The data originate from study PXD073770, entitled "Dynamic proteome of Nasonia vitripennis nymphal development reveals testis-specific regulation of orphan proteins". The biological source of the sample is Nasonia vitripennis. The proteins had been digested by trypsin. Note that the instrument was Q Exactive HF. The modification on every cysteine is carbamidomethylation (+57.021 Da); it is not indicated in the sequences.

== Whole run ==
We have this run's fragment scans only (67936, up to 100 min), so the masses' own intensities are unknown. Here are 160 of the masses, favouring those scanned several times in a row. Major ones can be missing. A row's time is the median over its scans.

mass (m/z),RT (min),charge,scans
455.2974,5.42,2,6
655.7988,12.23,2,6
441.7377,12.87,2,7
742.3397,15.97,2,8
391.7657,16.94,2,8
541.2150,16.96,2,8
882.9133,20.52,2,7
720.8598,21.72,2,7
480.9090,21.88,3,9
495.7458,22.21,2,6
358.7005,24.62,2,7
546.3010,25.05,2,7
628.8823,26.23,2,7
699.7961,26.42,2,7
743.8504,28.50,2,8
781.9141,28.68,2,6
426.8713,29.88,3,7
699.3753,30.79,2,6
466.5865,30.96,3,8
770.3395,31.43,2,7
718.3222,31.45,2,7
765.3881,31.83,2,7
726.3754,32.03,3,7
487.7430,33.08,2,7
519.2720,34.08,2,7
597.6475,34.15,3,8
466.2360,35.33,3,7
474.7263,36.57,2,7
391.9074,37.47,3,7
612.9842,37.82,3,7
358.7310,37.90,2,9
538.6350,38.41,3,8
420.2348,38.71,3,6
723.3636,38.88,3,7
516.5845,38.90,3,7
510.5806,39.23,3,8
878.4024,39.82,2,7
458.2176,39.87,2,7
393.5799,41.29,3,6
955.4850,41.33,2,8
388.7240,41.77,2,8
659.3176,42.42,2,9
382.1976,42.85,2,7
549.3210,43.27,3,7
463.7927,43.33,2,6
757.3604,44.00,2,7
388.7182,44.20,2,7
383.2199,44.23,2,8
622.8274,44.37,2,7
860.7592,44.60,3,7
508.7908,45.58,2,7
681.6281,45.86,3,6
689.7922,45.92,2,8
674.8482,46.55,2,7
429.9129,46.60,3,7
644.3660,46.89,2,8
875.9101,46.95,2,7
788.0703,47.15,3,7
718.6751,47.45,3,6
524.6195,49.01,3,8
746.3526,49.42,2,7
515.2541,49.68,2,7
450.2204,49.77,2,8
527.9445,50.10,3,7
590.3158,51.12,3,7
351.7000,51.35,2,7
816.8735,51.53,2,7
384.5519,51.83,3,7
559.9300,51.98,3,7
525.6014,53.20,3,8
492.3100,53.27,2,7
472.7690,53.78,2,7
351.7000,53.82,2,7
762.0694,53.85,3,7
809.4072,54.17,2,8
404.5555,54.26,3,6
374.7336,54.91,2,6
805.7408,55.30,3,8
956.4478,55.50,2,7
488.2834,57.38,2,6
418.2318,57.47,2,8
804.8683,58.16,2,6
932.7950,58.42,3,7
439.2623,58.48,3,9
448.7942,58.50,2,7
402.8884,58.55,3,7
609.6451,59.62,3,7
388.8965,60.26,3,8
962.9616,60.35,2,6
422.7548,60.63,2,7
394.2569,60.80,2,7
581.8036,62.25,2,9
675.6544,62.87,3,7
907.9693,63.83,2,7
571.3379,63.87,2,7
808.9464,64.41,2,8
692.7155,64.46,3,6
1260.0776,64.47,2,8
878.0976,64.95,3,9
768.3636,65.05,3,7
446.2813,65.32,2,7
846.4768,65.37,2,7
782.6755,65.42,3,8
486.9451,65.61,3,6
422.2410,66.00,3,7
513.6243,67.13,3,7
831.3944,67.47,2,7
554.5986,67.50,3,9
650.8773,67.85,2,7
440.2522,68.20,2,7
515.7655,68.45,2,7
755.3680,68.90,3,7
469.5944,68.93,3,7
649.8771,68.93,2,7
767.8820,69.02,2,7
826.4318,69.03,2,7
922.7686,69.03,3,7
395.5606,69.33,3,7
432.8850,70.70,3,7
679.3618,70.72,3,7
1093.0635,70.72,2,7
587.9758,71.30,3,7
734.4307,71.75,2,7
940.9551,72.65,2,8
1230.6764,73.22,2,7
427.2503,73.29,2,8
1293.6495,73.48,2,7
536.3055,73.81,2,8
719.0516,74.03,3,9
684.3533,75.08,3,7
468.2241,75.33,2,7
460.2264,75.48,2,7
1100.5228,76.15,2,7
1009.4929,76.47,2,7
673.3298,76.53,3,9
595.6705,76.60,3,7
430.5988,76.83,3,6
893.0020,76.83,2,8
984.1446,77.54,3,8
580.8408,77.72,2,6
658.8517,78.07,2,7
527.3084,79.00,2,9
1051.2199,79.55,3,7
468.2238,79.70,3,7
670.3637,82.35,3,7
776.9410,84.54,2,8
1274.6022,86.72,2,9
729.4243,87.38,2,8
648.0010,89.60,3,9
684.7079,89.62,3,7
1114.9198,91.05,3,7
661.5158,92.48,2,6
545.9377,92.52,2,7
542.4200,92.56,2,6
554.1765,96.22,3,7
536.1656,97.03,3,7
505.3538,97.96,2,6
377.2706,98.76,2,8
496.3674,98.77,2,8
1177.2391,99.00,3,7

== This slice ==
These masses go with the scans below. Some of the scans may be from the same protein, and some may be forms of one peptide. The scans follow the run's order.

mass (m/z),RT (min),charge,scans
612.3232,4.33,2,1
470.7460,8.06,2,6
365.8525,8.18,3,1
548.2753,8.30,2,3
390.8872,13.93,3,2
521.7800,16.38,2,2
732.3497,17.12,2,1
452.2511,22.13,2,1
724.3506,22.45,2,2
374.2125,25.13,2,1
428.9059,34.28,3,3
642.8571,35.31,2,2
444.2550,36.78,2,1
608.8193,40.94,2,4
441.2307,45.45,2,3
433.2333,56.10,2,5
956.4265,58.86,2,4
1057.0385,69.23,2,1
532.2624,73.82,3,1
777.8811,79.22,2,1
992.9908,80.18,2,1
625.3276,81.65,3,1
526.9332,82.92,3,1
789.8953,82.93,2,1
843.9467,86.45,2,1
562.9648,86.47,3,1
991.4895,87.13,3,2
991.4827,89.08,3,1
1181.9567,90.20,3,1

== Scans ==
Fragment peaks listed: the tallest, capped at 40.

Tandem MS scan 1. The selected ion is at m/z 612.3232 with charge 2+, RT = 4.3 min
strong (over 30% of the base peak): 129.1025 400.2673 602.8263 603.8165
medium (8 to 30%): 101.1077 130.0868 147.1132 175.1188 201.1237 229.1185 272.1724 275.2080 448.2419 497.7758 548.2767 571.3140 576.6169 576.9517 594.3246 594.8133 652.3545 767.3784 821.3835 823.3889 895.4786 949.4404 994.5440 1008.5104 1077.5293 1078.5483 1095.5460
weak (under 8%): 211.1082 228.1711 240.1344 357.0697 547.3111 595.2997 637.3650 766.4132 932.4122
Fragment assignments: y1-H2O = 129.10, precursor-NH3(2+) = 603.82, y1 = 147.11, y9 = 1095.55, b8 = 949.44, y2 = 275.21, y9(2+) = 548.28, y1-NH3 = 130.09, b9 = 1077.53, b7 = 821.38, y8 = 1008.51, a1 = 101.11, y5 = 637.37, b8-NH3 = 932.41, y6 = 766.41
Putative peptide: KSNQESFQKK
Certainty: 99%
From: Dihydrolipoyllysine-residue succinyltransferase component of 2-oxoglutarate dehydrogenase complex, mitochondrial (100120735, A0A7M7G6E5)

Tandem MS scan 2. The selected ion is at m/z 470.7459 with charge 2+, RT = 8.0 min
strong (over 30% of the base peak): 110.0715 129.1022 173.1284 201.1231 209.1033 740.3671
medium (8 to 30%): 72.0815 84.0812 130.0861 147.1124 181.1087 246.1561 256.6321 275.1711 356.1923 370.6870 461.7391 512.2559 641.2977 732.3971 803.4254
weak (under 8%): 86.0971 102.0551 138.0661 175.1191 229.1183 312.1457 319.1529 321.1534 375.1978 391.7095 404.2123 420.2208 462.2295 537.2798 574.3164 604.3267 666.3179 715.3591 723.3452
Fragment assignments: imm H = 110.07, y2-NH3 = 201.12, b2 = 209.10, y1-H2O = 129.10, y1 = 147.11, y3 = 275.17, imm K-NH3 = 84.08, a2 = 181.11, precursor-H2O(2+) = 461.74, y7 = 732.40, y1-NH3 = 130.09, y8 = 803.43, b7 = 723.35, precursor-NH3(2+) = 462.23, y6 = 604.33, y7-NH3 = 715.36, b6 = 666.32, b3-H2O = 319.15, y4 = 404.21, imm L/I = 86.10, b5 = 537.28, imm E = 102.06
Putative peptide: HAQSLEGAK
Certainty: 99%
From: Dihydrolipoyllysine-residue succinyltransferase component of 2-oxoglutarate dehydrogenase complex, mitochondrial (100120735, A0A7M7G6E5)

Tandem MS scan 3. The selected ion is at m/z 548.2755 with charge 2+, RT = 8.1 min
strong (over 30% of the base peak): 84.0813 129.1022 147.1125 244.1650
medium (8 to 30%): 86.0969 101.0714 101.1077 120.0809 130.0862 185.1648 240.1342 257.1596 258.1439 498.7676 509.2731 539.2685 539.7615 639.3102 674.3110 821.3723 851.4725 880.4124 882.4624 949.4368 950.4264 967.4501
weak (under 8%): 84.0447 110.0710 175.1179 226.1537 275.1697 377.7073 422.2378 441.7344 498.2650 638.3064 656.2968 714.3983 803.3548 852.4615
Compared with scan 1, the neutral mass is about 128.10 Da lighter. Shared peaks include scan 1's b7, b8 and y1. Moved by the same mass: scan 1's y5 to 509.27 (y4 here), y6 to 638.31 (y5 here), y8 to 880.41 (y7 here), y9 to 967.45 (y8 here).
Fragment assignments: y1-H2O = 129.10, imm K-NH3 = 84.08, y1 = 147.11, y8 = 967.45, precursor-NH3(2+) = 539.76, imm F = 120.08, imm Q = 101.07, y1-NH3 = 130.09, b7 = 821.37, y2-NH3 = 258.14, y8-NH3 = 950.43, y4 = 509.27, b8 = 949.44, b6 = 674.31, y7 = 880.41, a1 = 101.11, y2-H2O = 257.16, precursor-H2O(2+) = 539.27, imm E-H2O = 84.04, y2 = 275.17, y5 = 638.31, b6-H2O = 656.30, y3 = 422.24, b7-H2O = 803.35
Putative peptide: KSNQESFQK
Certainty: 99%
From: Dihydrolipoyllysine-residue succinyltransferase component of 2-oxoglutarate dehydrogenase complex, mitochondrial (100120735, A0A7M7G6E5)

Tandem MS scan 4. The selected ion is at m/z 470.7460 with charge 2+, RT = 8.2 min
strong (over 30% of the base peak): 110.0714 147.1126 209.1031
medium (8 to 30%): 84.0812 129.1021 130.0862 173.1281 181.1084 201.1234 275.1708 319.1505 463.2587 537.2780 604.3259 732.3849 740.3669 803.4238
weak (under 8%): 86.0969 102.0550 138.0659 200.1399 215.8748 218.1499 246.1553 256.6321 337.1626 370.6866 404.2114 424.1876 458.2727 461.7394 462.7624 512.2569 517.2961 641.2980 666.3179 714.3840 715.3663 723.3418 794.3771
The same precursor as scan 2 and at about the same time. The peaks in common include scan 2's b6, b7, y1, y3, y4, y6, y7 and y8.
Fragment assignments: imm H = 110.07, b2 = 209.10, y1 = 147.11, y1-H2O = 129.10, a2 = 181.11, y8 = 803.42, y3 = 275.17, y1-NH3 = 130.09, y7 = 732.38, imm K-NH3 = 84.08, y2-NH3 = 201.12, y6 = 604.33, b3-H2O = 319.15, b5 = 537.28, y7-NH3 = 715.37, precursor-H2O(2+) = 461.74, y4 = 404.21, y2 = 218.15, b7 = 723.34, b8 = 794.38, b3 = 337.16, imm L/I = 86.10, b6 = 666.32, y2-H2O = 200.14, imm E = 102.06, y5 = 517.30, b4 = 424.19, y7-H2O = 714.38
Putative peptide: HAQSLEGAK
Certainty: 99%
From: Dihydrolipoyllysine-residue succinyltransferase component of 2-oxoglutarate dehydrogenase complex, mitochondrial (100120735, A0A7M7G6E5)

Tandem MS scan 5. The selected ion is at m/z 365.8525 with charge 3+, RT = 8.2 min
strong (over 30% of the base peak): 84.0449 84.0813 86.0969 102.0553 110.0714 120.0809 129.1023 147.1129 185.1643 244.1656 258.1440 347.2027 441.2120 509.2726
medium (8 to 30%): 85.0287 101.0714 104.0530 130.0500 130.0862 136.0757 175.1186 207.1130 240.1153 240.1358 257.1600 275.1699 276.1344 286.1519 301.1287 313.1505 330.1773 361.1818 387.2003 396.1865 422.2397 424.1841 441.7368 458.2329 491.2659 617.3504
Same neutral mass as scan 3, at another charge and at about the same time. Shared peaks include that scan's y1, y2, y3 and y4.
Fragment assignments: y1-H2O = 129.10, imm K-NH3 = 84.08, imm E-H2O = 84.04, imm E = 102.06, y4 = 509.27, imm F = 120.08, y1 = 147.11, y2-NH3 = 258.14, b4-NH3 = 441.21, y1-NH3 = 130.09, imm Q = 101.07, y3 = 422.24, y2-H2O = 257.16, y2 = 275.17, b3 = 330.18, b4 = 458.23, y4-H2O = 491.27, b3-NH3 = 313.15
Putative peptide: KSNQESFQK
Certainty: 99%
From: Dihydrolipoyllysine-residue succinyltransferase component of 2-oxoglutarate dehydrogenase complex, mitochondrial (100120735, A0A7M7G6E5)

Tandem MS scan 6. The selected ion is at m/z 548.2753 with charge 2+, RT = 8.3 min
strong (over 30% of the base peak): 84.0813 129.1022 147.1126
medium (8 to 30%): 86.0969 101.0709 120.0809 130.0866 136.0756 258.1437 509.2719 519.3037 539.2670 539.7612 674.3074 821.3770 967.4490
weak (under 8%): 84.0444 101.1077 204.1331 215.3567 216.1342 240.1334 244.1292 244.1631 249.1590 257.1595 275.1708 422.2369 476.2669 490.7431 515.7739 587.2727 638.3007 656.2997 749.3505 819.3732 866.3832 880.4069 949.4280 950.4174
Same neutral mass as scan 5, in a different charge state and at about the same time. Recurring here: scan 5's y1, y2, y3 and y4.
Fragment assignments: y1-H2O = 129.10, imm K-NH3 = 84.08, y1 = 147.11, y8 = 967.45, precursor-NH3(2+) = 539.76, precursor-H2O(2+) = 539.27, imm F = 120.08, y1-NH3 = 130.09, b7 = 821.38, y4 = 509.27, y2-NH3 = 258.14, imm Q = 101.07, b6 = 674.31, y7 = 880.41, b8 = 949.43, a1 = 101.11, y2-H2O = 257.16, imm E-H2O = 84.04, y8-NH3 = 950.42, y2 = 275.17, b2 = 216.13, b6-H2O = 656.30, b5 = 587.27, y3 = 422.24, y6-NH3 = 749.35
Putative peptide: KSNQESFQK
Certainty: 99%
From: Dihydrolipoyllysine-residue succinyltransferase component of 2-oxoglutarate dehydrogenase complex, mitochondrial (100120735, A0A7M7G6E5)

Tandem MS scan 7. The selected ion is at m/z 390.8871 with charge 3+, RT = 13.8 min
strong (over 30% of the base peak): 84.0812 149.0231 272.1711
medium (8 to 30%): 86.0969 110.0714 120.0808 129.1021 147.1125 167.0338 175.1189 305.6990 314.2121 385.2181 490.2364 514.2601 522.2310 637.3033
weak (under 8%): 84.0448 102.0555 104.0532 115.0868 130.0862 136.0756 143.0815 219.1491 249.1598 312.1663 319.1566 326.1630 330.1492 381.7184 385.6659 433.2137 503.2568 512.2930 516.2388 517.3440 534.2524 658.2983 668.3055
Fragment assignments: y2 = 272.17, imm K-NH3 = 84.08, y1 = 175.12, imm L/I = 86.10, precursor-NH3(3+) = 385.22, y4 = 516.24, imm E = 102.06, imm E-H2O = 84.04
Putative peptide: KIKDAVEDPR
Certainty: 90%
From: Dihydrolipoyllysine-residue succinyltransferase component of 2-oxoglutarate dehydrogenase complex, mitochondrial (100120735, A0A7M7G6E5)

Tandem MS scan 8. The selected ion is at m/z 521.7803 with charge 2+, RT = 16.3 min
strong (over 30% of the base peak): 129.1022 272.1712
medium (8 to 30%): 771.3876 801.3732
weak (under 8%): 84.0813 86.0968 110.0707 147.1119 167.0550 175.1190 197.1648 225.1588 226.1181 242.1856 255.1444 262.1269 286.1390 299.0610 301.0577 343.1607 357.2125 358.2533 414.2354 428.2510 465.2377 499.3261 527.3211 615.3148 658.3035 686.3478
Fragment assignments: y2 = 272.17, y7 = 801.37, b7 = 771.39, y1 = 175.12, imm L/I = 86.10, imm K-NH3 = 84.08, b2 = 242.19, y6 = 686.35, b3 = 357.21, b5 = 527.32, internal-DAV = 286.14, y5 = 615.31, y2-NH3 = 255.14, y8(2+) = 465.24, b2-NH3 = 225.16, internal-KDAV = 414.24, b4 = 428.25, a5 = 499.33
Putative peptide: IKDAVEDPR
Certainty: 99%
From: Dihydrolipoyllysine-residue succinyltransferase component of 2-oxoglutarate dehydrogenase complex, mitochondrial (100120735, A0A7M7G6E5)

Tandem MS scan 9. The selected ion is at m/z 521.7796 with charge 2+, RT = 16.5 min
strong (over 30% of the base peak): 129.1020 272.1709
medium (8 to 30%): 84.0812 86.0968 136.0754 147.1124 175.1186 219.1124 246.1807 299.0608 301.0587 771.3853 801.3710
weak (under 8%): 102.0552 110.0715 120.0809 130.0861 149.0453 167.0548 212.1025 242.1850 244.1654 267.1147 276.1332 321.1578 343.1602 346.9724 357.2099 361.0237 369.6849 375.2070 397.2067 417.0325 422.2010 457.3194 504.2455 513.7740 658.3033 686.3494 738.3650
The same precursor as scan 8 and at about the same time. The peaks in common include that scan's b2, b3, b7, y1, y2, y6 and y7.
Fragment assignments: y2 = 272.17, y7 = 801.37, y1 = 175.12, imm L/I = 86.10, imm K-NH3 = 84.08, b7 = 771.39, b2 = 242.19, y6 = 686.35, b3 = 357.21, imm E = 102.06
Putative peptide: IKDAVEDPR
Certainty: 99%
From: Dihydrolipoyllysine-residue succinyltransferase component of 2-oxoglutarate dehydrogenase complex, mitochondrial (100120735, A0A7M7G6E5)

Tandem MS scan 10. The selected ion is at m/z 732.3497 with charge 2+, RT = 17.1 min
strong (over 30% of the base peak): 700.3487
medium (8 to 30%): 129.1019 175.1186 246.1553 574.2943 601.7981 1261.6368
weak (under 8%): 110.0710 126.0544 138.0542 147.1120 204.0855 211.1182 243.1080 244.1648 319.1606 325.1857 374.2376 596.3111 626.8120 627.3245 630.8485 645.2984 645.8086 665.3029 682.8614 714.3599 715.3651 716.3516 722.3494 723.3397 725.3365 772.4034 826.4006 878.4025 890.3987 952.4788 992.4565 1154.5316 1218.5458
Fragment assignments: precursor-CH4SO(2+) = 700.35, y2 = 246.16, y5 = 574.29, y1 = 175.12, precursor-H2O(2+) = 723.34, b8 = 890.40, b8-CH4SO = 826.40, b11 = 1218.55, b12(2+) = 645.30, b2-NH3 = 211.12
Putative peptide: ARAEM(+15.99)LSDQAEAR
Certainty: 90%
From: Ribosomal protein L19 (100122206, A0A7M7QWL6)

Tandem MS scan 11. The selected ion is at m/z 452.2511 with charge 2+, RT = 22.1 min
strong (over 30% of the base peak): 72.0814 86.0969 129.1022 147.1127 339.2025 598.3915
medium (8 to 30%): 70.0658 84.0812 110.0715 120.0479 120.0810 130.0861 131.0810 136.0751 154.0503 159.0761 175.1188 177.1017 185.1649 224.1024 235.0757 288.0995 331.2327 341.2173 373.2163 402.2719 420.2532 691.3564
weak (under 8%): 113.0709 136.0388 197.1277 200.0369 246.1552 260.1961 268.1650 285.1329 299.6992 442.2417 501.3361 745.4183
Fragment assignments: y6 = 598.39, imm L/I = 86.10, y1 = 147.11, y1-H2O = 129.10, imm V = 72.08, internal-PVAA = 339.20, imm P = 70.07, y1-NH3 = 130.09, imm K-NH3 = 84.08, y7-CH4SO(2+) = 341.22, precursor-CH4SO(2+) = 420.25, b2 = 159.08, a2 = 131.08, y7(2+) = 373.22, internal-SM(+15.99) = 235.08, y4 = 402.27, b3-H2O = 288.10, y3 = 331.23, y2 = 260.20, y6(2+) = 299.70, internal-PV = 197.13, internal-PVA = 268.17, y5 = 501.34
Putative peptide: ASM(+15.99)PVAAIK
Certainty: 99%
From: Dihydrolipoyllysine-residue succinyltransferase component of 2-oxoglutarate dehydrogenase complex, mitochondrial (100120735, A0A7M7G6E5)

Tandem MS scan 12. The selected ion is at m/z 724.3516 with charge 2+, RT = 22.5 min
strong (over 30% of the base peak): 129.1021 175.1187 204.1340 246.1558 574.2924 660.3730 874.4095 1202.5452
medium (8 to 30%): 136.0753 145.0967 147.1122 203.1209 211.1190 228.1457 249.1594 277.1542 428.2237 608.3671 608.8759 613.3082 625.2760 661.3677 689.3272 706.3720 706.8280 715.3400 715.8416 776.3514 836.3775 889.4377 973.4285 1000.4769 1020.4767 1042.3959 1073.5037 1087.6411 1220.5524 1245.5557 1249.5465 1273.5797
Against scan 10, the neutral mass is about 16.00 Da lighter. Recurring here: scan 10's y1, y2 and y5. Shifted by that mass: scan 10's b8 to 874.41, b11 to 1202.55.
Fragment assignments: y2 = 246.16, b8 = 874.41, y5 = 574.29, b11 = 1202.55, y1 = 175.12, y11 = 1220.55, y7 = 776.35, precursor-NH3(2+) = 715.84, b2-NH3 = 211.12, y9 = 1020.48, y8 = 889.44, precursor-H2O(2+) = 715.34, y6 = 689.33, b2 = 228.15, b12 = 1273.58, b4 = 428.22, b10 = 1073.50
Putative peptide: ARAEMLSDQAEAR
Certainty: 99%
From: Ribosomal protein L19 (100122206, A0A7M7QWL6)

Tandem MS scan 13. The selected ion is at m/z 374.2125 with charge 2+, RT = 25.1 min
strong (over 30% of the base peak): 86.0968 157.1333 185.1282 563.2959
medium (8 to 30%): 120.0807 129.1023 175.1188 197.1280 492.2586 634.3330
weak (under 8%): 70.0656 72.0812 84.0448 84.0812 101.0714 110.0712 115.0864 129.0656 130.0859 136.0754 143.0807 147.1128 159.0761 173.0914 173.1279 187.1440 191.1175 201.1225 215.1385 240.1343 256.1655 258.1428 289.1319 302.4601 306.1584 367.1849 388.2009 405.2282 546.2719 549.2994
Fragment assignments: imm L/I = 86.10, a2 = 157.13, y5 = 563.30, b2 = 185.13, y6 = 634.33, y4 = 492.26, y1 = 175.12, y2-NH3 = 289.13, y3 = 405.23, internal-ASV = 258.14, y2 = 306.16, imm V = 72.08, internal-AA-CO = 115.09, b3 = 256.17, internal-ASV-H2O = 240.13, internal-AS = 159.08, y5-NH3 = 546.27, internal-AA = 143.08, y3-NH3 = 388.20
Putative peptide: LAASVMR
Certainty: 99%
From: Ribosomal protein L19 (100122206, A0A7M7QWL6)

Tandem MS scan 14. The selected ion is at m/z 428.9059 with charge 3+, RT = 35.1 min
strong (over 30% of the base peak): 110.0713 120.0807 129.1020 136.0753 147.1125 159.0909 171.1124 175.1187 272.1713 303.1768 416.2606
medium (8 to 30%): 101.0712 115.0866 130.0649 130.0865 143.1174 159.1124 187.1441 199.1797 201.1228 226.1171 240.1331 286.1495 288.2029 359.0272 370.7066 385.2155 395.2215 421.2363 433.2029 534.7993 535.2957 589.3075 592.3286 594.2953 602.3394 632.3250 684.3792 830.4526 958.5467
Fragment assignments: y3 = 416.26, y1 = 175.12, y2 = 303.18, imm W = 159.09, a2 = 171.11, y4 = 602.34, y9(3+) = 395.22, y8-NH3(2+) = 535.30, imm Q = 101.07, y7 = 958.55, y8-H2O(2+) = 534.80, y2-NH3 = 286.15, y6 = 830.45, y9(2+) = 592.33
Putative peptide: TPQKDLWIQR
Certainty: 99%
From: Ribosomal protein L19 (100122206, A0A7M7QWL6)

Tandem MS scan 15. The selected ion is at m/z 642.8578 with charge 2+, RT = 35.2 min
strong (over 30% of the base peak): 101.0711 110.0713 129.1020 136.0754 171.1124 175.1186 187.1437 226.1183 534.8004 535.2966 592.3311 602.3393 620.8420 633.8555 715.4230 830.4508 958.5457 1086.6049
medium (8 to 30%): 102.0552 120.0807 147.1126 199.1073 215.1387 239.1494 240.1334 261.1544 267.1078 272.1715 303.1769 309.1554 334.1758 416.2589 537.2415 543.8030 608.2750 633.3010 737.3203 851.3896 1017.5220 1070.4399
Same neutral mass as scan 14, in a different charge state and at about the same time. Shared peaks include scan 14's y1, y2, y3, y4, y6, y7 and y9(2+).
Fragment assignments: y9(2+) = 592.33, y6 = 830.45, y7 = 958.55, imm Q = 101.07, y1 = 175.12, y5 = 715.42, a2 = 171.11, precursor-H2O(2+) = 633.86, y4 = 602.34, y8-NH3(2+) = 535.30, internal-PQ = 226.12, y8 = 1086.60, y8-H2O(2+) = 534.80, y3 = 416.26, b2 = 199.11, y2 = 303.18, b3-H2O = 309.16, y8(2+) = 543.80
Putative peptide: TPQKDLWIQR
Certainty: 99%
From: Ribosomal protein L19 (100122206, A0A7M7QWL6)

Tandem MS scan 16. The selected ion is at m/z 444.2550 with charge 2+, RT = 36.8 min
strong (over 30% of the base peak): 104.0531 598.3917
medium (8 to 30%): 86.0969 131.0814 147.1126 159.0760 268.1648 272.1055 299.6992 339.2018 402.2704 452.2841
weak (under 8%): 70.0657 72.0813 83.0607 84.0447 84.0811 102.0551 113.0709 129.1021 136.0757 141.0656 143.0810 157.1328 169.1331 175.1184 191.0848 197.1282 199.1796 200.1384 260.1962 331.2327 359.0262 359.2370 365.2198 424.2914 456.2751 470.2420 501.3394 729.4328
Against scan 11, this peptide measures about 15.99 Da lighter. The peaks in common include that scan's b2, y1, y2, y3, y4, y5, y6 and y6(2+). Moved by the same mass, divided by the ion's charge: that scan's y7(2+) to 365.22.
Fragment assignments: imm M = 104.05, y6 = 598.39, y6(2+) = 299.70, internal-PVAA = 339.20, imm L/I = 86.10, b2 = 159.08, a2 = 131.08, y4 = 402.27, b3-H2O = 272.11, internal-PVAAI = 452.28, internal-PVA = 268.16, y1 = 147.11, y1-H2O = 129.10, internal-PV-CO = 169.13, y7 = 729.43, y5 = 501.34, imm P = 70.07, internal-PV = 197.13, y3 = 331.23, internal-AA = 143.08, y7(2+) = 365.22, y2 = 260.20, b2-H2O = 141.07, imm K-NH3 = 84.08, imm V = 72.08
Putative peptide: ASMPVAAIK
Certainty: 99%
From: Dihydrolipoyllysine-residue succinyltransferase component of 2-oxoglutarate dehydrogenase complex, mitochondrial (100120735, A0A7M7G6E5)

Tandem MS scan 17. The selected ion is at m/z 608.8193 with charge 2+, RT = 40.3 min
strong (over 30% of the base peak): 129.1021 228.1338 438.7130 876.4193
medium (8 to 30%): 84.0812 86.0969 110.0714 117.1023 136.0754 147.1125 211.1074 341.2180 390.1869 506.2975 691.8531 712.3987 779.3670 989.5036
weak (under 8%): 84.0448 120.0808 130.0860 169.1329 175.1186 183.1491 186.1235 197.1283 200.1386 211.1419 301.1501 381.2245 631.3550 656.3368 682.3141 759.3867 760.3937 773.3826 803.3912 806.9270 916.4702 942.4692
Fragment assignments: b2 = 228.13, y7 = 876.42, y7(2+) = 438.71, y8 = 989.50, y6 = 779.37, b2-NH3 = 211.11, imm L/I = 86.10, y6(2+) = 390.19, b3 = 341.22, imm Y = 136.08, b7-H2O = 760.39, y1 = 175.12, internal-LP-CO = 183.15, a2 = 200.14, imm Q-NH3 = 84.04, y5 = 682.31, internal-LP = 211.14
Putative peptide: VQLPPQDYTR
Certainty: 99%
From: Dihydrolipoyllysine-residue succinyltransferase component of 2-oxoglutarate dehydrogenase complex, mitochondrial (100120735, A0A7M7G6E5)

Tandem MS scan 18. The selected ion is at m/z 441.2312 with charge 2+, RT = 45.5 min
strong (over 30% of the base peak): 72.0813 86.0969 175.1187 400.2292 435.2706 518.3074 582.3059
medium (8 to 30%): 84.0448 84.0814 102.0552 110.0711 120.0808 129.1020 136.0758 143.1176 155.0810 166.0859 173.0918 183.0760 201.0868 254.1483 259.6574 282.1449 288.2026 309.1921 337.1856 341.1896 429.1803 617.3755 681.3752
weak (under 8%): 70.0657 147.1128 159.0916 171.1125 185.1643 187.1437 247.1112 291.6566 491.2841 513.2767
Fragment assignments: imm V = 72.08, y3 = 435.27, imm L/I = 86.10, y4 = 582.31, y1 = 175.12, y4-CH4SO = 518.31, a2 = 173.09, y2 = 288.20, b2 = 201.09, y5-CH4SO = 617.38, b3-H2O = 282.14, y5-CH4SO(2+) = 309.19, y5(2+) = 341.19, imm F = 120.08, b2-H2O = 183.08, y4-CH4SO(2+) = 259.66, a1 = 102.06, b4-H2O = 429.18, y5 = 681.38, imm E-H2O = 84.04, internal-AV-CO = 143.12, internal-VM(+15.99) = 247.11, y4(2+) = 291.66, internal-AV = 171.11
Putative peptide: EAVM(+15.99)FLR
Certainty: 99%
From: Dihydrolipoyllysine-residue succinyltransferase component of 2-oxoglutarate dehydrogenase complex, mitochondrial (100120735, A0A7M7G6E5)

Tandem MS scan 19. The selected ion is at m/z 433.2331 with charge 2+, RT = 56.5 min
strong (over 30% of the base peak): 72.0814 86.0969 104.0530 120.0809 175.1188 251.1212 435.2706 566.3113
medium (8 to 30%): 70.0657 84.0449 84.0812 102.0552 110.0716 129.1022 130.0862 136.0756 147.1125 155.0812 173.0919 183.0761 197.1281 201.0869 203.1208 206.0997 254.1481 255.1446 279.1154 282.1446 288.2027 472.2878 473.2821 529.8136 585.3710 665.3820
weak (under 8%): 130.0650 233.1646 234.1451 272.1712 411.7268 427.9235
Relative to scan 18, the neutral mass is about 16.00 Da lighter. The peaks in common include scan 18's b2, y1, y2 and y3. Shifted by that mass: scan 18's y4 to 566.31, y5 to 665.38.
Fragment assignments: imm L/I = 86.10, imm V = 72.08, y3 = 435.27, y4 = 566.31, internal-MF-CO = 251.12, imm M = 104.05, imm F = 120.08, y1 = 175.12, a2 = 173.09, y2 = 288.20, internal-MF = 279.12, b2 = 201.09, b3-H2O = 282.14, a1 = 102.06, b2-H2O = 183.08, y5 = 665.38, imm E-H2O = 84.04
Putative peptide: EAVMFLR
Certainty: 99%
From: Dihydrolipoyllysine-residue succinyltransferase component of 2-oxoglutarate dehydrogenase complex, mitochondrial (100120735, A0A7M7G6E5)

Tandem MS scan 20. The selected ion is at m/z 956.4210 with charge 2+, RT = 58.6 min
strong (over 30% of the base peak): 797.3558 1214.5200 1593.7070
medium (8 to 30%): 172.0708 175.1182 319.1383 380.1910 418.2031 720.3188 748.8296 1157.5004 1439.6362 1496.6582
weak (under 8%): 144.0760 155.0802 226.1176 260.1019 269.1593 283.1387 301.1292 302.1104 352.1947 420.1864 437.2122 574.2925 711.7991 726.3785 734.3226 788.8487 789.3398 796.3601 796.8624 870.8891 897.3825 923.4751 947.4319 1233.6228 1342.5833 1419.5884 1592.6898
Fragment assignments: no assignments
Putative peptide: unknown

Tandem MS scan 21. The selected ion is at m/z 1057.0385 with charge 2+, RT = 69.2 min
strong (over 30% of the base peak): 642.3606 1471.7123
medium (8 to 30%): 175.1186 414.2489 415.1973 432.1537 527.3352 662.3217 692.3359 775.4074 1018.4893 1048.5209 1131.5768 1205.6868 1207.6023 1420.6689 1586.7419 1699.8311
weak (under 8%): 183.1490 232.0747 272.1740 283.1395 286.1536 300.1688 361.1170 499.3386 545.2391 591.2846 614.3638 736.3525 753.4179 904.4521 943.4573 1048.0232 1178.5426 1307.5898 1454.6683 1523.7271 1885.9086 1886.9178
Fragment assignments: y13 = 1471.71, b5 = 642.36, y14 = 1586.74, y9 = 1018.49, b4 = 527.34, y15 = 1699.83, y6 = 662.32, y10 = 1131.58, precursor-NH3(2+) = 1048.52, y1 = 175.12, internal-WLD = 415.20, y7 = 775.41, b3 = 414.25, y5 = 591.28, y16+i = 1886.92, y16(2+) = 943.46, y13(2+) = 736.35, y8 = 904.45, internal-WL-CO = 272.17, internal-WL = 300.17, precursor-H2O(2+) = 1048.02, y16 = 1885.91, internal-VW = 286.15, a4 = 499.34, a5 = 614.36
Putative peptide: KVWLDPNEINEIANTNSR
Certainty: 99%
From: Ribosomal protein L19 (100122206, A0A7M7QWL6)

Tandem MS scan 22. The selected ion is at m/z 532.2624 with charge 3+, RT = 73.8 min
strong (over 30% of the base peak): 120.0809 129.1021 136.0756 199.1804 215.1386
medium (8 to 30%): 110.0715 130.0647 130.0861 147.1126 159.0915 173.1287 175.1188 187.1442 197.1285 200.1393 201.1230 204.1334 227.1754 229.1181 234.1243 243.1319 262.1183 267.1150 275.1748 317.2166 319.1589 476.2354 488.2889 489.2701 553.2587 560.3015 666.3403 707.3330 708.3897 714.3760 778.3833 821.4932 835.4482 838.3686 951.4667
Fragment assignments: imm F = 120.08, y1-H2O = 129.10, y1 = 147.11, y1-NH3 = 130.09, a2 = 234.12, y6 = 560.30, y8-CH4SO = 714.38, y7 = 707.33, b2 = 262.12, y8 = 778.38, y3 = 319.16, y5 = 489.27
Putative peptide: NFAEIEIAM(+15.99)AAVGDK
Certainty: 99%
From: Dihydrolipoyllysine-residue succinyltransferase component of 2-oxoglutarate dehydrogenase complex, mitochondrial (100120735, A0A7M7G6E5)

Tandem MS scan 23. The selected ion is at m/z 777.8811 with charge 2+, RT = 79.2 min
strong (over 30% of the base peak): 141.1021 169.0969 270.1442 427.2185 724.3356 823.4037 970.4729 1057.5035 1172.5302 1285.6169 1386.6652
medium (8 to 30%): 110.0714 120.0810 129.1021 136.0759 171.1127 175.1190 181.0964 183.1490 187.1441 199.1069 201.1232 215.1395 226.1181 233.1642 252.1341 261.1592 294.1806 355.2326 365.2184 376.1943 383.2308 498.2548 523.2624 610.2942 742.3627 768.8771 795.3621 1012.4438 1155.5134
Fragment assignments: y10 = 1172.53, y9 = 1057.50, y6 = 724.34, y7 = 823.40, b3 = 270.14, y12 = 1386.67, y8 = 970.47, y11 = 1285.62, a2 = 141.10, b2 = 169.10, internal-PTLD = 427.22, imm F = 120.08, y5 = 610.29, b3-H2O = 252.13, y13(2+) = 742.36, internal-PT = 199.11, b5 = 498.25, y1 = 175.12, internal-TL-CO = 187.14, y3 = 376.19, internal-PT-H2O = 181.10, internal-PT-CO = 171.11, y4 = 523.26, a4 = 355.23, internal-TL = 215.14, b4-H2O = 365.22, b4 = 383.23, y10-NH3 = 1155.51, precursor-H2O(2+) = 768.88
Putative peptide: APTLDSFVNSFSNR
Certainty: 99%
From: Bax inhibitor 1 (100113924, A0A7M7GAF7)

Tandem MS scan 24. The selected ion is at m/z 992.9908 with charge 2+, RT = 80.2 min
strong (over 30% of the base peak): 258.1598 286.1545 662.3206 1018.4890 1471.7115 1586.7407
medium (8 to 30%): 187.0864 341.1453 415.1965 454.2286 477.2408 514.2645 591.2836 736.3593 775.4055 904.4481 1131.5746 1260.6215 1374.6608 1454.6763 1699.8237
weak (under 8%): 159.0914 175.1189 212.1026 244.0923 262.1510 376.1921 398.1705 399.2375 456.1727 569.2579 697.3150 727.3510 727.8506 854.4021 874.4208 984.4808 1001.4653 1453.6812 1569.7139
Relative to scan 21, the neutral mass is about 128.10 Da lighter. Shared peaks include that scan's y7, y8, y9, y10, y13, y13(2+), y14 and y15. Shifted by that mass: that scan's b3 to 286.15 (b2 here), b4 to 399.24 (b3 here), b5 to 514.26 (b4 here).
Fragment assignments: y13 = 1471.71, b2 = 286.15, y9 = 1018.49, y6 = 662.32, y14 = 1586.74, a2 = 258.16, y13(2+) = 736.36, y10 = 1131.57, y7 = 775.41, y15 = 1699.82, y5 = 591.28, internal-WLD = 415.20, internal-PNE = 341.15, y8 = 904.45, b4 = 514.26, y13-NH3 = 1454.68, y11 = 1260.62, internal-PNEI = 454.23, y4 = 477.24, y12 = 1374.66, internal-PN = 212.10, imm W = 159.09, b3 = 399.24, internal-DPNE = 456.17, y13-NH3(2+) = 727.85, y3 = 376.19, b7 = 854.40, internal-PNEINE = 697.32, y1 = 175.12, y14-NH3 = 1569.71, internal-NE = 244.09, y13-H2O(2+) = 727.35, y9-NH3 = 1001.47, precursor-NH3(2+) = 984.48, y2 = 262.15
Putative peptide: VWLDPNEINEIANTNSR
Certainty: 99%
From: Ribosomal protein L19 (100122206, A0A7M7QWL6)

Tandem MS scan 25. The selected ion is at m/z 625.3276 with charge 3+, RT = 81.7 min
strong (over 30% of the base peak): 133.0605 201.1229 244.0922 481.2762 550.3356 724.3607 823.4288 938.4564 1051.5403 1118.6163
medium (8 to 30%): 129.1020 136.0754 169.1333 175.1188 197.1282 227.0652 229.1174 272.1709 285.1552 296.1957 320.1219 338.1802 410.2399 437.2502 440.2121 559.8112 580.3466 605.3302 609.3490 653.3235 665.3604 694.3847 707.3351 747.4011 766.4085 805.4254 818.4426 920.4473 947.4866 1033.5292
Fragment assignments: y8 = 938.46, b8 = 823.43, b10 = 1051.54, internal-ID-CO = 201.12, b2 = 244.09, b7 = 724.36, internal-PVVNA = 481.28, y4 = 550.34, internal-PV = 197.13, y5 = 665.36, imm Y = 136.08, internal-PV-CO = 169.13, y1 = 175.12, y3 = 437.25, internal-VNA = 285.16, b2-NH3 = 227.07, y8-H2O = 920.45, internal-PVV = 296.20, internal-ID = 229.12, internal-PVVNAV = 580.35, b6 = 653.32, internal-PVVN = 410.24, y6 = 766.41, b10-H2O = 1033.53, b8-H2O = 805.43, b7-NH3 = 707.34, y2 = 338.18, b4 = 440.21
Putative peptide: DQPVVNAVIDGTDIVYR
Certainty: 99%
From: Dihydrolipoyllysine-residue succinyltransferase component of 2-oxoglutarate dehydrogenase complex, mitochondrial (100120735, A0A7M7G6E5)

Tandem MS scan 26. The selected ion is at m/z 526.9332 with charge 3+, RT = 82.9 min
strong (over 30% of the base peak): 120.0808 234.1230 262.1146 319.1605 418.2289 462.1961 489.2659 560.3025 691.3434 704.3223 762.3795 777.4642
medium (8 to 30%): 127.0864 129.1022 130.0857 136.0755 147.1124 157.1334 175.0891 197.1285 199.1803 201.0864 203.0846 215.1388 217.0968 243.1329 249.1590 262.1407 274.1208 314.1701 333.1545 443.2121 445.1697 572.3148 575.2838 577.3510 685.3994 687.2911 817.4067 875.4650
Compared with scan 22, this peptide measures about 15.99 Da lighter. The peaks in common include scan 22's b2, y1, y3, y5 and y6. Moved by the same mass: scan 22's y7 to 691.34, y8 to 762.38.
Fragment assignments: y6 = 560.30, y7 = 691.34, y8 = 762.38, y3 = 319.16, y5 = 489.27, y4 = 418.23, b4 = 462.20, a2 = 234.12, b6 = 704.32, imm F = 120.08, b2 = 262.11, internal-AM-CO = 175.09, internal-AMA = 274.12, b3 = 333.15, b5 = 575.28, y1-H2O = 129.10, y1 = 147.11, internal-AM = 203.08, y9 = 875.47, b6-NH3 = 687.29, internal-AE = 201.09, internal-EI = 243.13, internal-EI-CO = 215.14, internal-AEI = 314.17, b7 = 817.41, internal-AEIE = 443.21, y1-NH3 = 130.09, b4-NH3 = 445.17, y2 = 262.14
Putative peptide: NFAEIEIAMAAVGDK
Certainty: 99%
From: Dihydrolipoyllysine-residue succinyltransferase component of 2-oxoglutarate dehydrogenase complex, mitochondrial (100120735, A0A7M7G6E5)

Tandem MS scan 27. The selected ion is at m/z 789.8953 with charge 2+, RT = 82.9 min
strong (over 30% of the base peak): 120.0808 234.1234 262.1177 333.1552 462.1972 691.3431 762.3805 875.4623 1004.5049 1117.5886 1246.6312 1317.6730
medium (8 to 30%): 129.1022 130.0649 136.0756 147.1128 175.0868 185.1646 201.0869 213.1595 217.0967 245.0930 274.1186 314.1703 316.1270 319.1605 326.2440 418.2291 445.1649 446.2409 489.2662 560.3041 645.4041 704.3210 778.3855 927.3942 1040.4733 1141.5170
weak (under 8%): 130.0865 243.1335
The same neutral mass as scan 26, in a different charge state and at about the same time. Shared peaks include that scan's y1, y3, y4, y5, y6, y7, y8 and y9.
Fragment assignments: a2 = 234.12, b2 = 262.12, y10 = 1004.50, b3 = 333.16, y8 = 762.38, y9 = 875.46, b4 = 462.20, y11 = 1117.59, imm F = 120.08, y12 = 1246.63, y7 = 691.34, y5 = 489.27, y6 = 560.30, y3 = 319.16, y4 = 418.23, b3-NH3 = 316.13, internal-AE = 201.09, y1-H2O = 129.10, b2-NH3 = 245.09, internal-AEI = 314.17, y1 = 147.11, b6 = 704.32, internal-EI = 243.13, y1-NH3 = 130.09
Putative peptide: NFAEIEIAMAAVGDK
Certainty: 99%
From: Dihydrolipoyllysine-residue succinyltransferase component of 2-oxoglutarate dehydrogenase complex, mitochondrial (100120735, A0A7M7G6E5)

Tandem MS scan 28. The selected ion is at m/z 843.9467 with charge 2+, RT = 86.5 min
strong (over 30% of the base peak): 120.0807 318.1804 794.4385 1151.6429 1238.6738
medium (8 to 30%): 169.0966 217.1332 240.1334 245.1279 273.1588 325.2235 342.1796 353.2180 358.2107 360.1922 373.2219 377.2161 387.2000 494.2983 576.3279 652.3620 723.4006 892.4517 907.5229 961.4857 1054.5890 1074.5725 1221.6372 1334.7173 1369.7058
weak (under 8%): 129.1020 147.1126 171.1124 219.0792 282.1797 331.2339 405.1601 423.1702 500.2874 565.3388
Fragment assignments: y11 = 1151.64, imm F = 120.08, b3 = 318.18, y8 = 794.44, y12 = 1238.67, y7 = 723.40, y9 = 907.52, y12-NH3 = 1221.64, internal-PF = 245.13, y6 = 652.36, y10 = 1054.59, y13 = 1369.71, y4 = 494.30, internal-PF-CO = 217.13, internal-PFI = 358.21, y11(2+) = 576.33, internal-GFMS = 423.17, internal-MS = 219.08, y1-H2O = 129.10, y3 = 331.23, y1 = 147.11, internal-PFIAA = 500.29, b2 = 171.11, y5 = 565.34
Putative peptide: LGFMSPFIAASAYALK
Certainty: 99%
From: Dihydrolipoyllysine-residue succinyltransferase component of 2-oxoglutarate dehydrogenase complex, mitochondrial (100120735, A0A7M7G6E5)
Further peaks fit a co-eluting peptide: APAIIFIDELDAIGTK, 2+, precursor 843.97. Ions: b2 = 169.10, b3 = 240.13, b4 = 353.22, y9 = 961.49, y12 = 1334.72

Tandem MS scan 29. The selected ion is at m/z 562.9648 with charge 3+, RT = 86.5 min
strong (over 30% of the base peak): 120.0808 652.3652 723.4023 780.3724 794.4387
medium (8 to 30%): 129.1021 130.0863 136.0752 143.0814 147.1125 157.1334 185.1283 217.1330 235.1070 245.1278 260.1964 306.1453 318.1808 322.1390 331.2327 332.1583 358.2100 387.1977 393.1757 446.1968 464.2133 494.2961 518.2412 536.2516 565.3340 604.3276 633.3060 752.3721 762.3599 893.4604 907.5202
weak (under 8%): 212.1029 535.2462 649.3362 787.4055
The same neutral mass as scan 28, in a different charge state and at about the same time. The peaks in common include that scan's y1, y3, y4, y5, y6, y7, y8 and y9.
Fragment assignments: y8 = 794.44, y7 = 723.40, imm F = 120.08, y6 = 652.37, b7 = 780.37, y9 = 907.52, internal-PF = 245.13, y4 = 494.30, y3 = 331.23, b7-H2O = 762.36, y5 = 565.33, y1 = 147.11, b6 = 633.31, y2 = 260.20, internal-ASAY = 393.18, y1-H2O = 129.10, b5 = 536.25, internal-PF-CO = 217.13, b3 = 318.18, imm Y = 136.08, internal-PFI = 358.21, b5-H2O = 518.24, b8 = 893.46, internal-SPF = 332.16, internal-SAY = 322.14, internal-AY = 235.11, internal-IA = 185.13, internal-IA-CO = 157.13, internal-AYA = 306.15, internal-AA = 143.08, y1-NH3 = 130.09, y15(2+) = 787.41
Putative peptide: LGFMSPFIAASAYALK
Certainty: 90%
From: Dihydrolipoyllysine-residue succinyltransferase component of 2-oxoglutarate dehydrogenase complex, mitochondrial (100120735, A0A7M7G6E5)

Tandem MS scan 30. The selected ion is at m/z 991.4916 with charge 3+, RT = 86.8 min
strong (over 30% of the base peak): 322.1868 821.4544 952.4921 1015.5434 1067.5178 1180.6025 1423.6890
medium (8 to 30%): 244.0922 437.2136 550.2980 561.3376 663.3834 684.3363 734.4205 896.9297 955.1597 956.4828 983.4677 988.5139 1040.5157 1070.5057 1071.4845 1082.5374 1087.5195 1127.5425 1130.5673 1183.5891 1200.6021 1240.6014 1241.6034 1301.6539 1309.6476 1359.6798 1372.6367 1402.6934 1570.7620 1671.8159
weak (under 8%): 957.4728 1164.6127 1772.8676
Fragment assignments: y9 = 1067.52, y2 = 322.19, y10 = 1180.60, y7 = 821.45, y8 = 952.49, y12 = 1423.69, b10 = 1087.52, y3 = 437.21, y6 = 734.42, y11 = 1309.65, b11 = 1200.60, y5 = 663.38, y13 = 1570.76, y4 = 550.30, b9 = 956.48, b16(2+) = 896.93, b12 = 1301.65, internal-NE = 244.09, y14 = 1671.82, b11-NH3 = 1183.59, b13 = 1402.69, y15 = 1772.87
Putative peptide: LKDAQNTNAMLTTFNEIDMSALIDFR
Certainty: 99%
From: Dihydrolipoyllysine-residue succinyltransferase component of 2-oxoglutarate dehydrogenase complex, mitochondrial (100120735, A0A7M7G6E5)

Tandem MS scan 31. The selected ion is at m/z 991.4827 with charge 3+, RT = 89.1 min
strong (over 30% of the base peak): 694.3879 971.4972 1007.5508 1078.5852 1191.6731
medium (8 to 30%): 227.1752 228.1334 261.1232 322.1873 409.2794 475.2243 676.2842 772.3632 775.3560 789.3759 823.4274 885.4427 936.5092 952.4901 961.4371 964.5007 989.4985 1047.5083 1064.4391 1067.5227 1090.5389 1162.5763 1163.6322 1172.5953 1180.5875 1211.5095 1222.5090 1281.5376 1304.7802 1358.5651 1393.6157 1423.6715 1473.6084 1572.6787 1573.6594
Same precursor as scan 30, but 2 min later. The peaks in common include that scan's y2, y8, y9, y10 and y12.
Fragment assignments: y9 = 1067.52, y2 = 322.19, y10 = 1180.59, y8 = 952.49, b8 = 885.44, y10-H2O = 1162.58, y12 = 1423.67
Putative peptide: LKDAQNTNAMLTTFNEIDMSALIDFR
Certainty: 60%
From: Dihydrolipoyllysine-residue succinyltransferase component of 2-oxoglutarate dehydrogenase complex, mitochondrial (100120735, A0A7M7G6E5), if the peptide is right

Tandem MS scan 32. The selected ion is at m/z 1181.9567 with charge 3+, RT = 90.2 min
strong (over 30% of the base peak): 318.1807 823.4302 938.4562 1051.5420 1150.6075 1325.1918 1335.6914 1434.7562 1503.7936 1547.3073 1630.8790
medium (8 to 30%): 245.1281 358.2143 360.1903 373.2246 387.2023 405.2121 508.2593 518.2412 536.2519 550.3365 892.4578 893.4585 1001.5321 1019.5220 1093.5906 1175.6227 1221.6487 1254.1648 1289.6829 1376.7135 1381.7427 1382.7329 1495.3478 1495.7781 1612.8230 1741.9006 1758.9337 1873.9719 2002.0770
Fragment assignments: y7 = 823.43, y28(2+) = 1503.79, y9 = 1051.54, y12 = 1335.69, y15 = 1630.88, y10 = 1150.61, y8 = 938.46, y25(2+) = 1325.19, b3 = 318.18, y13 = 1434.76, y29(2+) = 1547.31, y11 = 1221.65, y24(2+) = 1289.68, y17 = 1873.97, y4 = 550.34, b8 = 893.46, y16 = 1758.93, b5 = 536.25, precursor-NH3(3+) = 1175.62, y23(2+) = 1254.16, a5 = 508.26, b5-H2O = 518.24, b17(2+) = 892.46, internal-PF = 245.13, y18 = 2002.08, y26(2+) = 1381.74, y18(2+) = 1001.53, y16-NH3 = 1741.90, internal-PFI = 358.21, y30(2+) = 1612.82, y20(2+) = 1093.59
Putative peptide: LGFMSPFIAASAYALKDQPVVNAVIDGTDIVYR picked at isotope +2
Certainty: 99%
From: Dihydrolipoyllysine-residue succinyltransferase component of 2-oxoglutarate dehydrogenase complex, mitochondrial (100120735, A0A7M7G6E5)

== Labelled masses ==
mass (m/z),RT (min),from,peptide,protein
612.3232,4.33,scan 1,KSNQESFQKK,"Dihydrolipoyllysine-residue succinyltransferase component of 2-oxoglutarate dehydrogenase complex, mitochondrial (A0A7M7G6E5)"
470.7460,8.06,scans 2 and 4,HAQSLEGAK,"Dihydrolipoyllysine-residue succinyltransferase component of 2-oxoglutarate dehydrogenase complex, mitochondrial (A0A7M7G6E5)"
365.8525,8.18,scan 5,KSNQESFQK,"Dihydrolipoyllysine-residue succinyltransferase component of 2-oxoglutarate dehydrogenase complex, mitochondrial (A0A7M7G6E5)"
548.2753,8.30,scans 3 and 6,KSNQESFQK,"Dihydrolipoyllysine-residue succinyltransferase component of 2-oxoglutarate dehydrogenase complex, mitochondrial (A0A7M7G6E5)"
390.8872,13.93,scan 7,KIKDAVEDPR,"Dihydrolipoyllysine-residue succinyltransferase component of 2-oxoglutarate dehydrogenase complex, mitochondrial (A0A7M7G6E5)"
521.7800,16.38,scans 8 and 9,IKDAVEDPR,"Dihydrolipoyllysine-residue succinyltransferase component of 2-oxoglutarate dehydrogenase complex, mitochondrial (A0A7M7G6E5)"
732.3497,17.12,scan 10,ARAEM(+15.99)LSDQAEAR,Ribosomal protein L19 (A0A7M7QWL6)
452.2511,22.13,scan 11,ASM(+15.99)PVAAIK,"Dihydrolipoyllysine-residue succinyltransferase component of 2-oxoglutarate dehydrogenase complex, mitochondrial (A0A7M7G6E5)"
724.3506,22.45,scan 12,ARAEMLSDQAEAR,Ribosomal protein L19 (A0A7M7QWL6)
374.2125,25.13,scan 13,LAASVMR,Ribosomal protein L19 (A0A7M7QWL6)
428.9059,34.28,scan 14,TPQKDLWIQR,Ribosomal protein L19 (A0A7M7QWL6)
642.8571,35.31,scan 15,TPQKDLWIQR,Ribosomal protein L19 (A0A7M7QWL6)
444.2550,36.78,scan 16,ASMPVAAIK,"Dihydrolipoyllysine-residue succinyltransferase component of 2-oxoglutarate dehydrogenase complex, mitochondrial (A0A7M7G6E5)"
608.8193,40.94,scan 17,VQLPPQDYTR,"Dihydrolipoyllysine-residue succinyltransferase component of 2-oxoglutarate dehydrogenase complex, mitochondrial (A0A7M7G6E5)"
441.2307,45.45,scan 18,EAVM(+15.99)FLR,"Dihydrolipoyllysine-residue succinyltransferase component of 2-oxoglutarate dehydrogenase complex, mitochondrial (A0A7M7G6E5)"
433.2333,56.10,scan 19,EAVMFLR,"Dihydrolipoyllysine-residue succinyltransferase component of 2-oxoglutarate dehydrogenase complex, mitochondrial (A0A7M7G6E5)"
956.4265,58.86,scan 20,no label,-
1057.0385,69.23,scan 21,KVWLDPNEINEIANTNSR,Ribosomal protein L19 (A0A7M7QWL6)
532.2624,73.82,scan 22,NFAEIEIAM(+15.99)AAVGDK,"Dihydrolipoyllysine-residue succinyltransferase component of 2-oxoglutarate dehydrogenase complex, mitochondrial (A0A7M7G6E5)"
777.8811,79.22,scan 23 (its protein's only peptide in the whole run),APTLDSFVNSFSNR,Bax inhibitor 1 (A0A7M7GAF7) (rests on one peptide)
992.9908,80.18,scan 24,VWLDPNEINEIANTNSR,Ribosomal protein L19 (A0A7M7QWL6)
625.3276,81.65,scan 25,DQPVVNAVIDGTDIVYR,"Dihydrolipoyllysine-residue succinyltransferase component of 2-oxoglutarate dehydrogenase complex, mitochondrial (A0A7M7G6E5)"
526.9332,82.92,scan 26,NFAEIEIAMAAVGDK,"Dihydrolipoyllysine-residue succinyltransferase component of 2-oxoglutarate dehydrogenase complex, mitochondrial (A0A7M7G6E5)"
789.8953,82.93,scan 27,NFAEIEIAMAAVGDK,"Dihydrolipoyllysine-residue succinyltransferase component of 2-oxoglutarate dehydrogenase complex, mitochondrial (A0A7M7G6E5)"
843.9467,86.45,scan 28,LGFMSPFIAASAYALK,"Dihydrolipoyllysine-residue succinyltransferase component of 2-oxoglutarate dehydrogenase complex, mitochondrial (A0A7M7G6E5)"
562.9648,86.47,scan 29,LGFMSPFIAASAYALK,"Dihydrolipoyllysine-residue succinyltransferase component of 2-oxoglutarate dehydrogenase complex, mitochondrial (A0A7M7G6E5)"
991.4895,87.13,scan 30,LKDAQNTNAMLTTFNEIDMSALIDFR,"Dihydrolipoyllysine-residue succinyltransferase component of 2-oxoglutarate dehydrogenase complex, mitochondrial (A0A7M7G6E5)"
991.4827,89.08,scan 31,LKDAQNTNAMLTTFNEIDMSALIDFR (uncertain),"Dihydrolipoyllysine-residue succinyltransferase component of 2-oxoglutarate dehydrogenase complex, mitochondrial (A0A7M7G6E5), if the peptide is right"
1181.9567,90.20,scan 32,LGFMSPFIAASAYALKDQPVVNAVIDGTDIVYR picked at isotope +2,"Dihydrolipoyllysine-residue succinyltransferase component of 2-oxoglutarate dehydrogenase complex, mitochondrial (A0A7M7G6E5)"

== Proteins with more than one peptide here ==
- Scans 1, 2, 3, 4, 5, 6, 7, 8, 9, 11, 16, 17, 18, 19, 22, 25, 26, 27, 28, 29, 30 and 32: 13 peptides of Dihydrolipoyllysine-residue succinyltransferase component of 2-oxoglutarate dehydrogenase complex, mitochondrial (100120735, A0A7M7G6E5). These scans cover residues 219-246, 270-305, 310-342, 369-383 and 461-477 of its 483 residues. Scan 31 may belong here too.
- Scans 10, 12, 13, 14, 15, 21 and 24: 5 peptides of Ribosomal protein L19 (100122206, A0A7M7QWL6). These scans cover residues 10-16, 21-38, 89-98 and 150-162 of its 200 residues.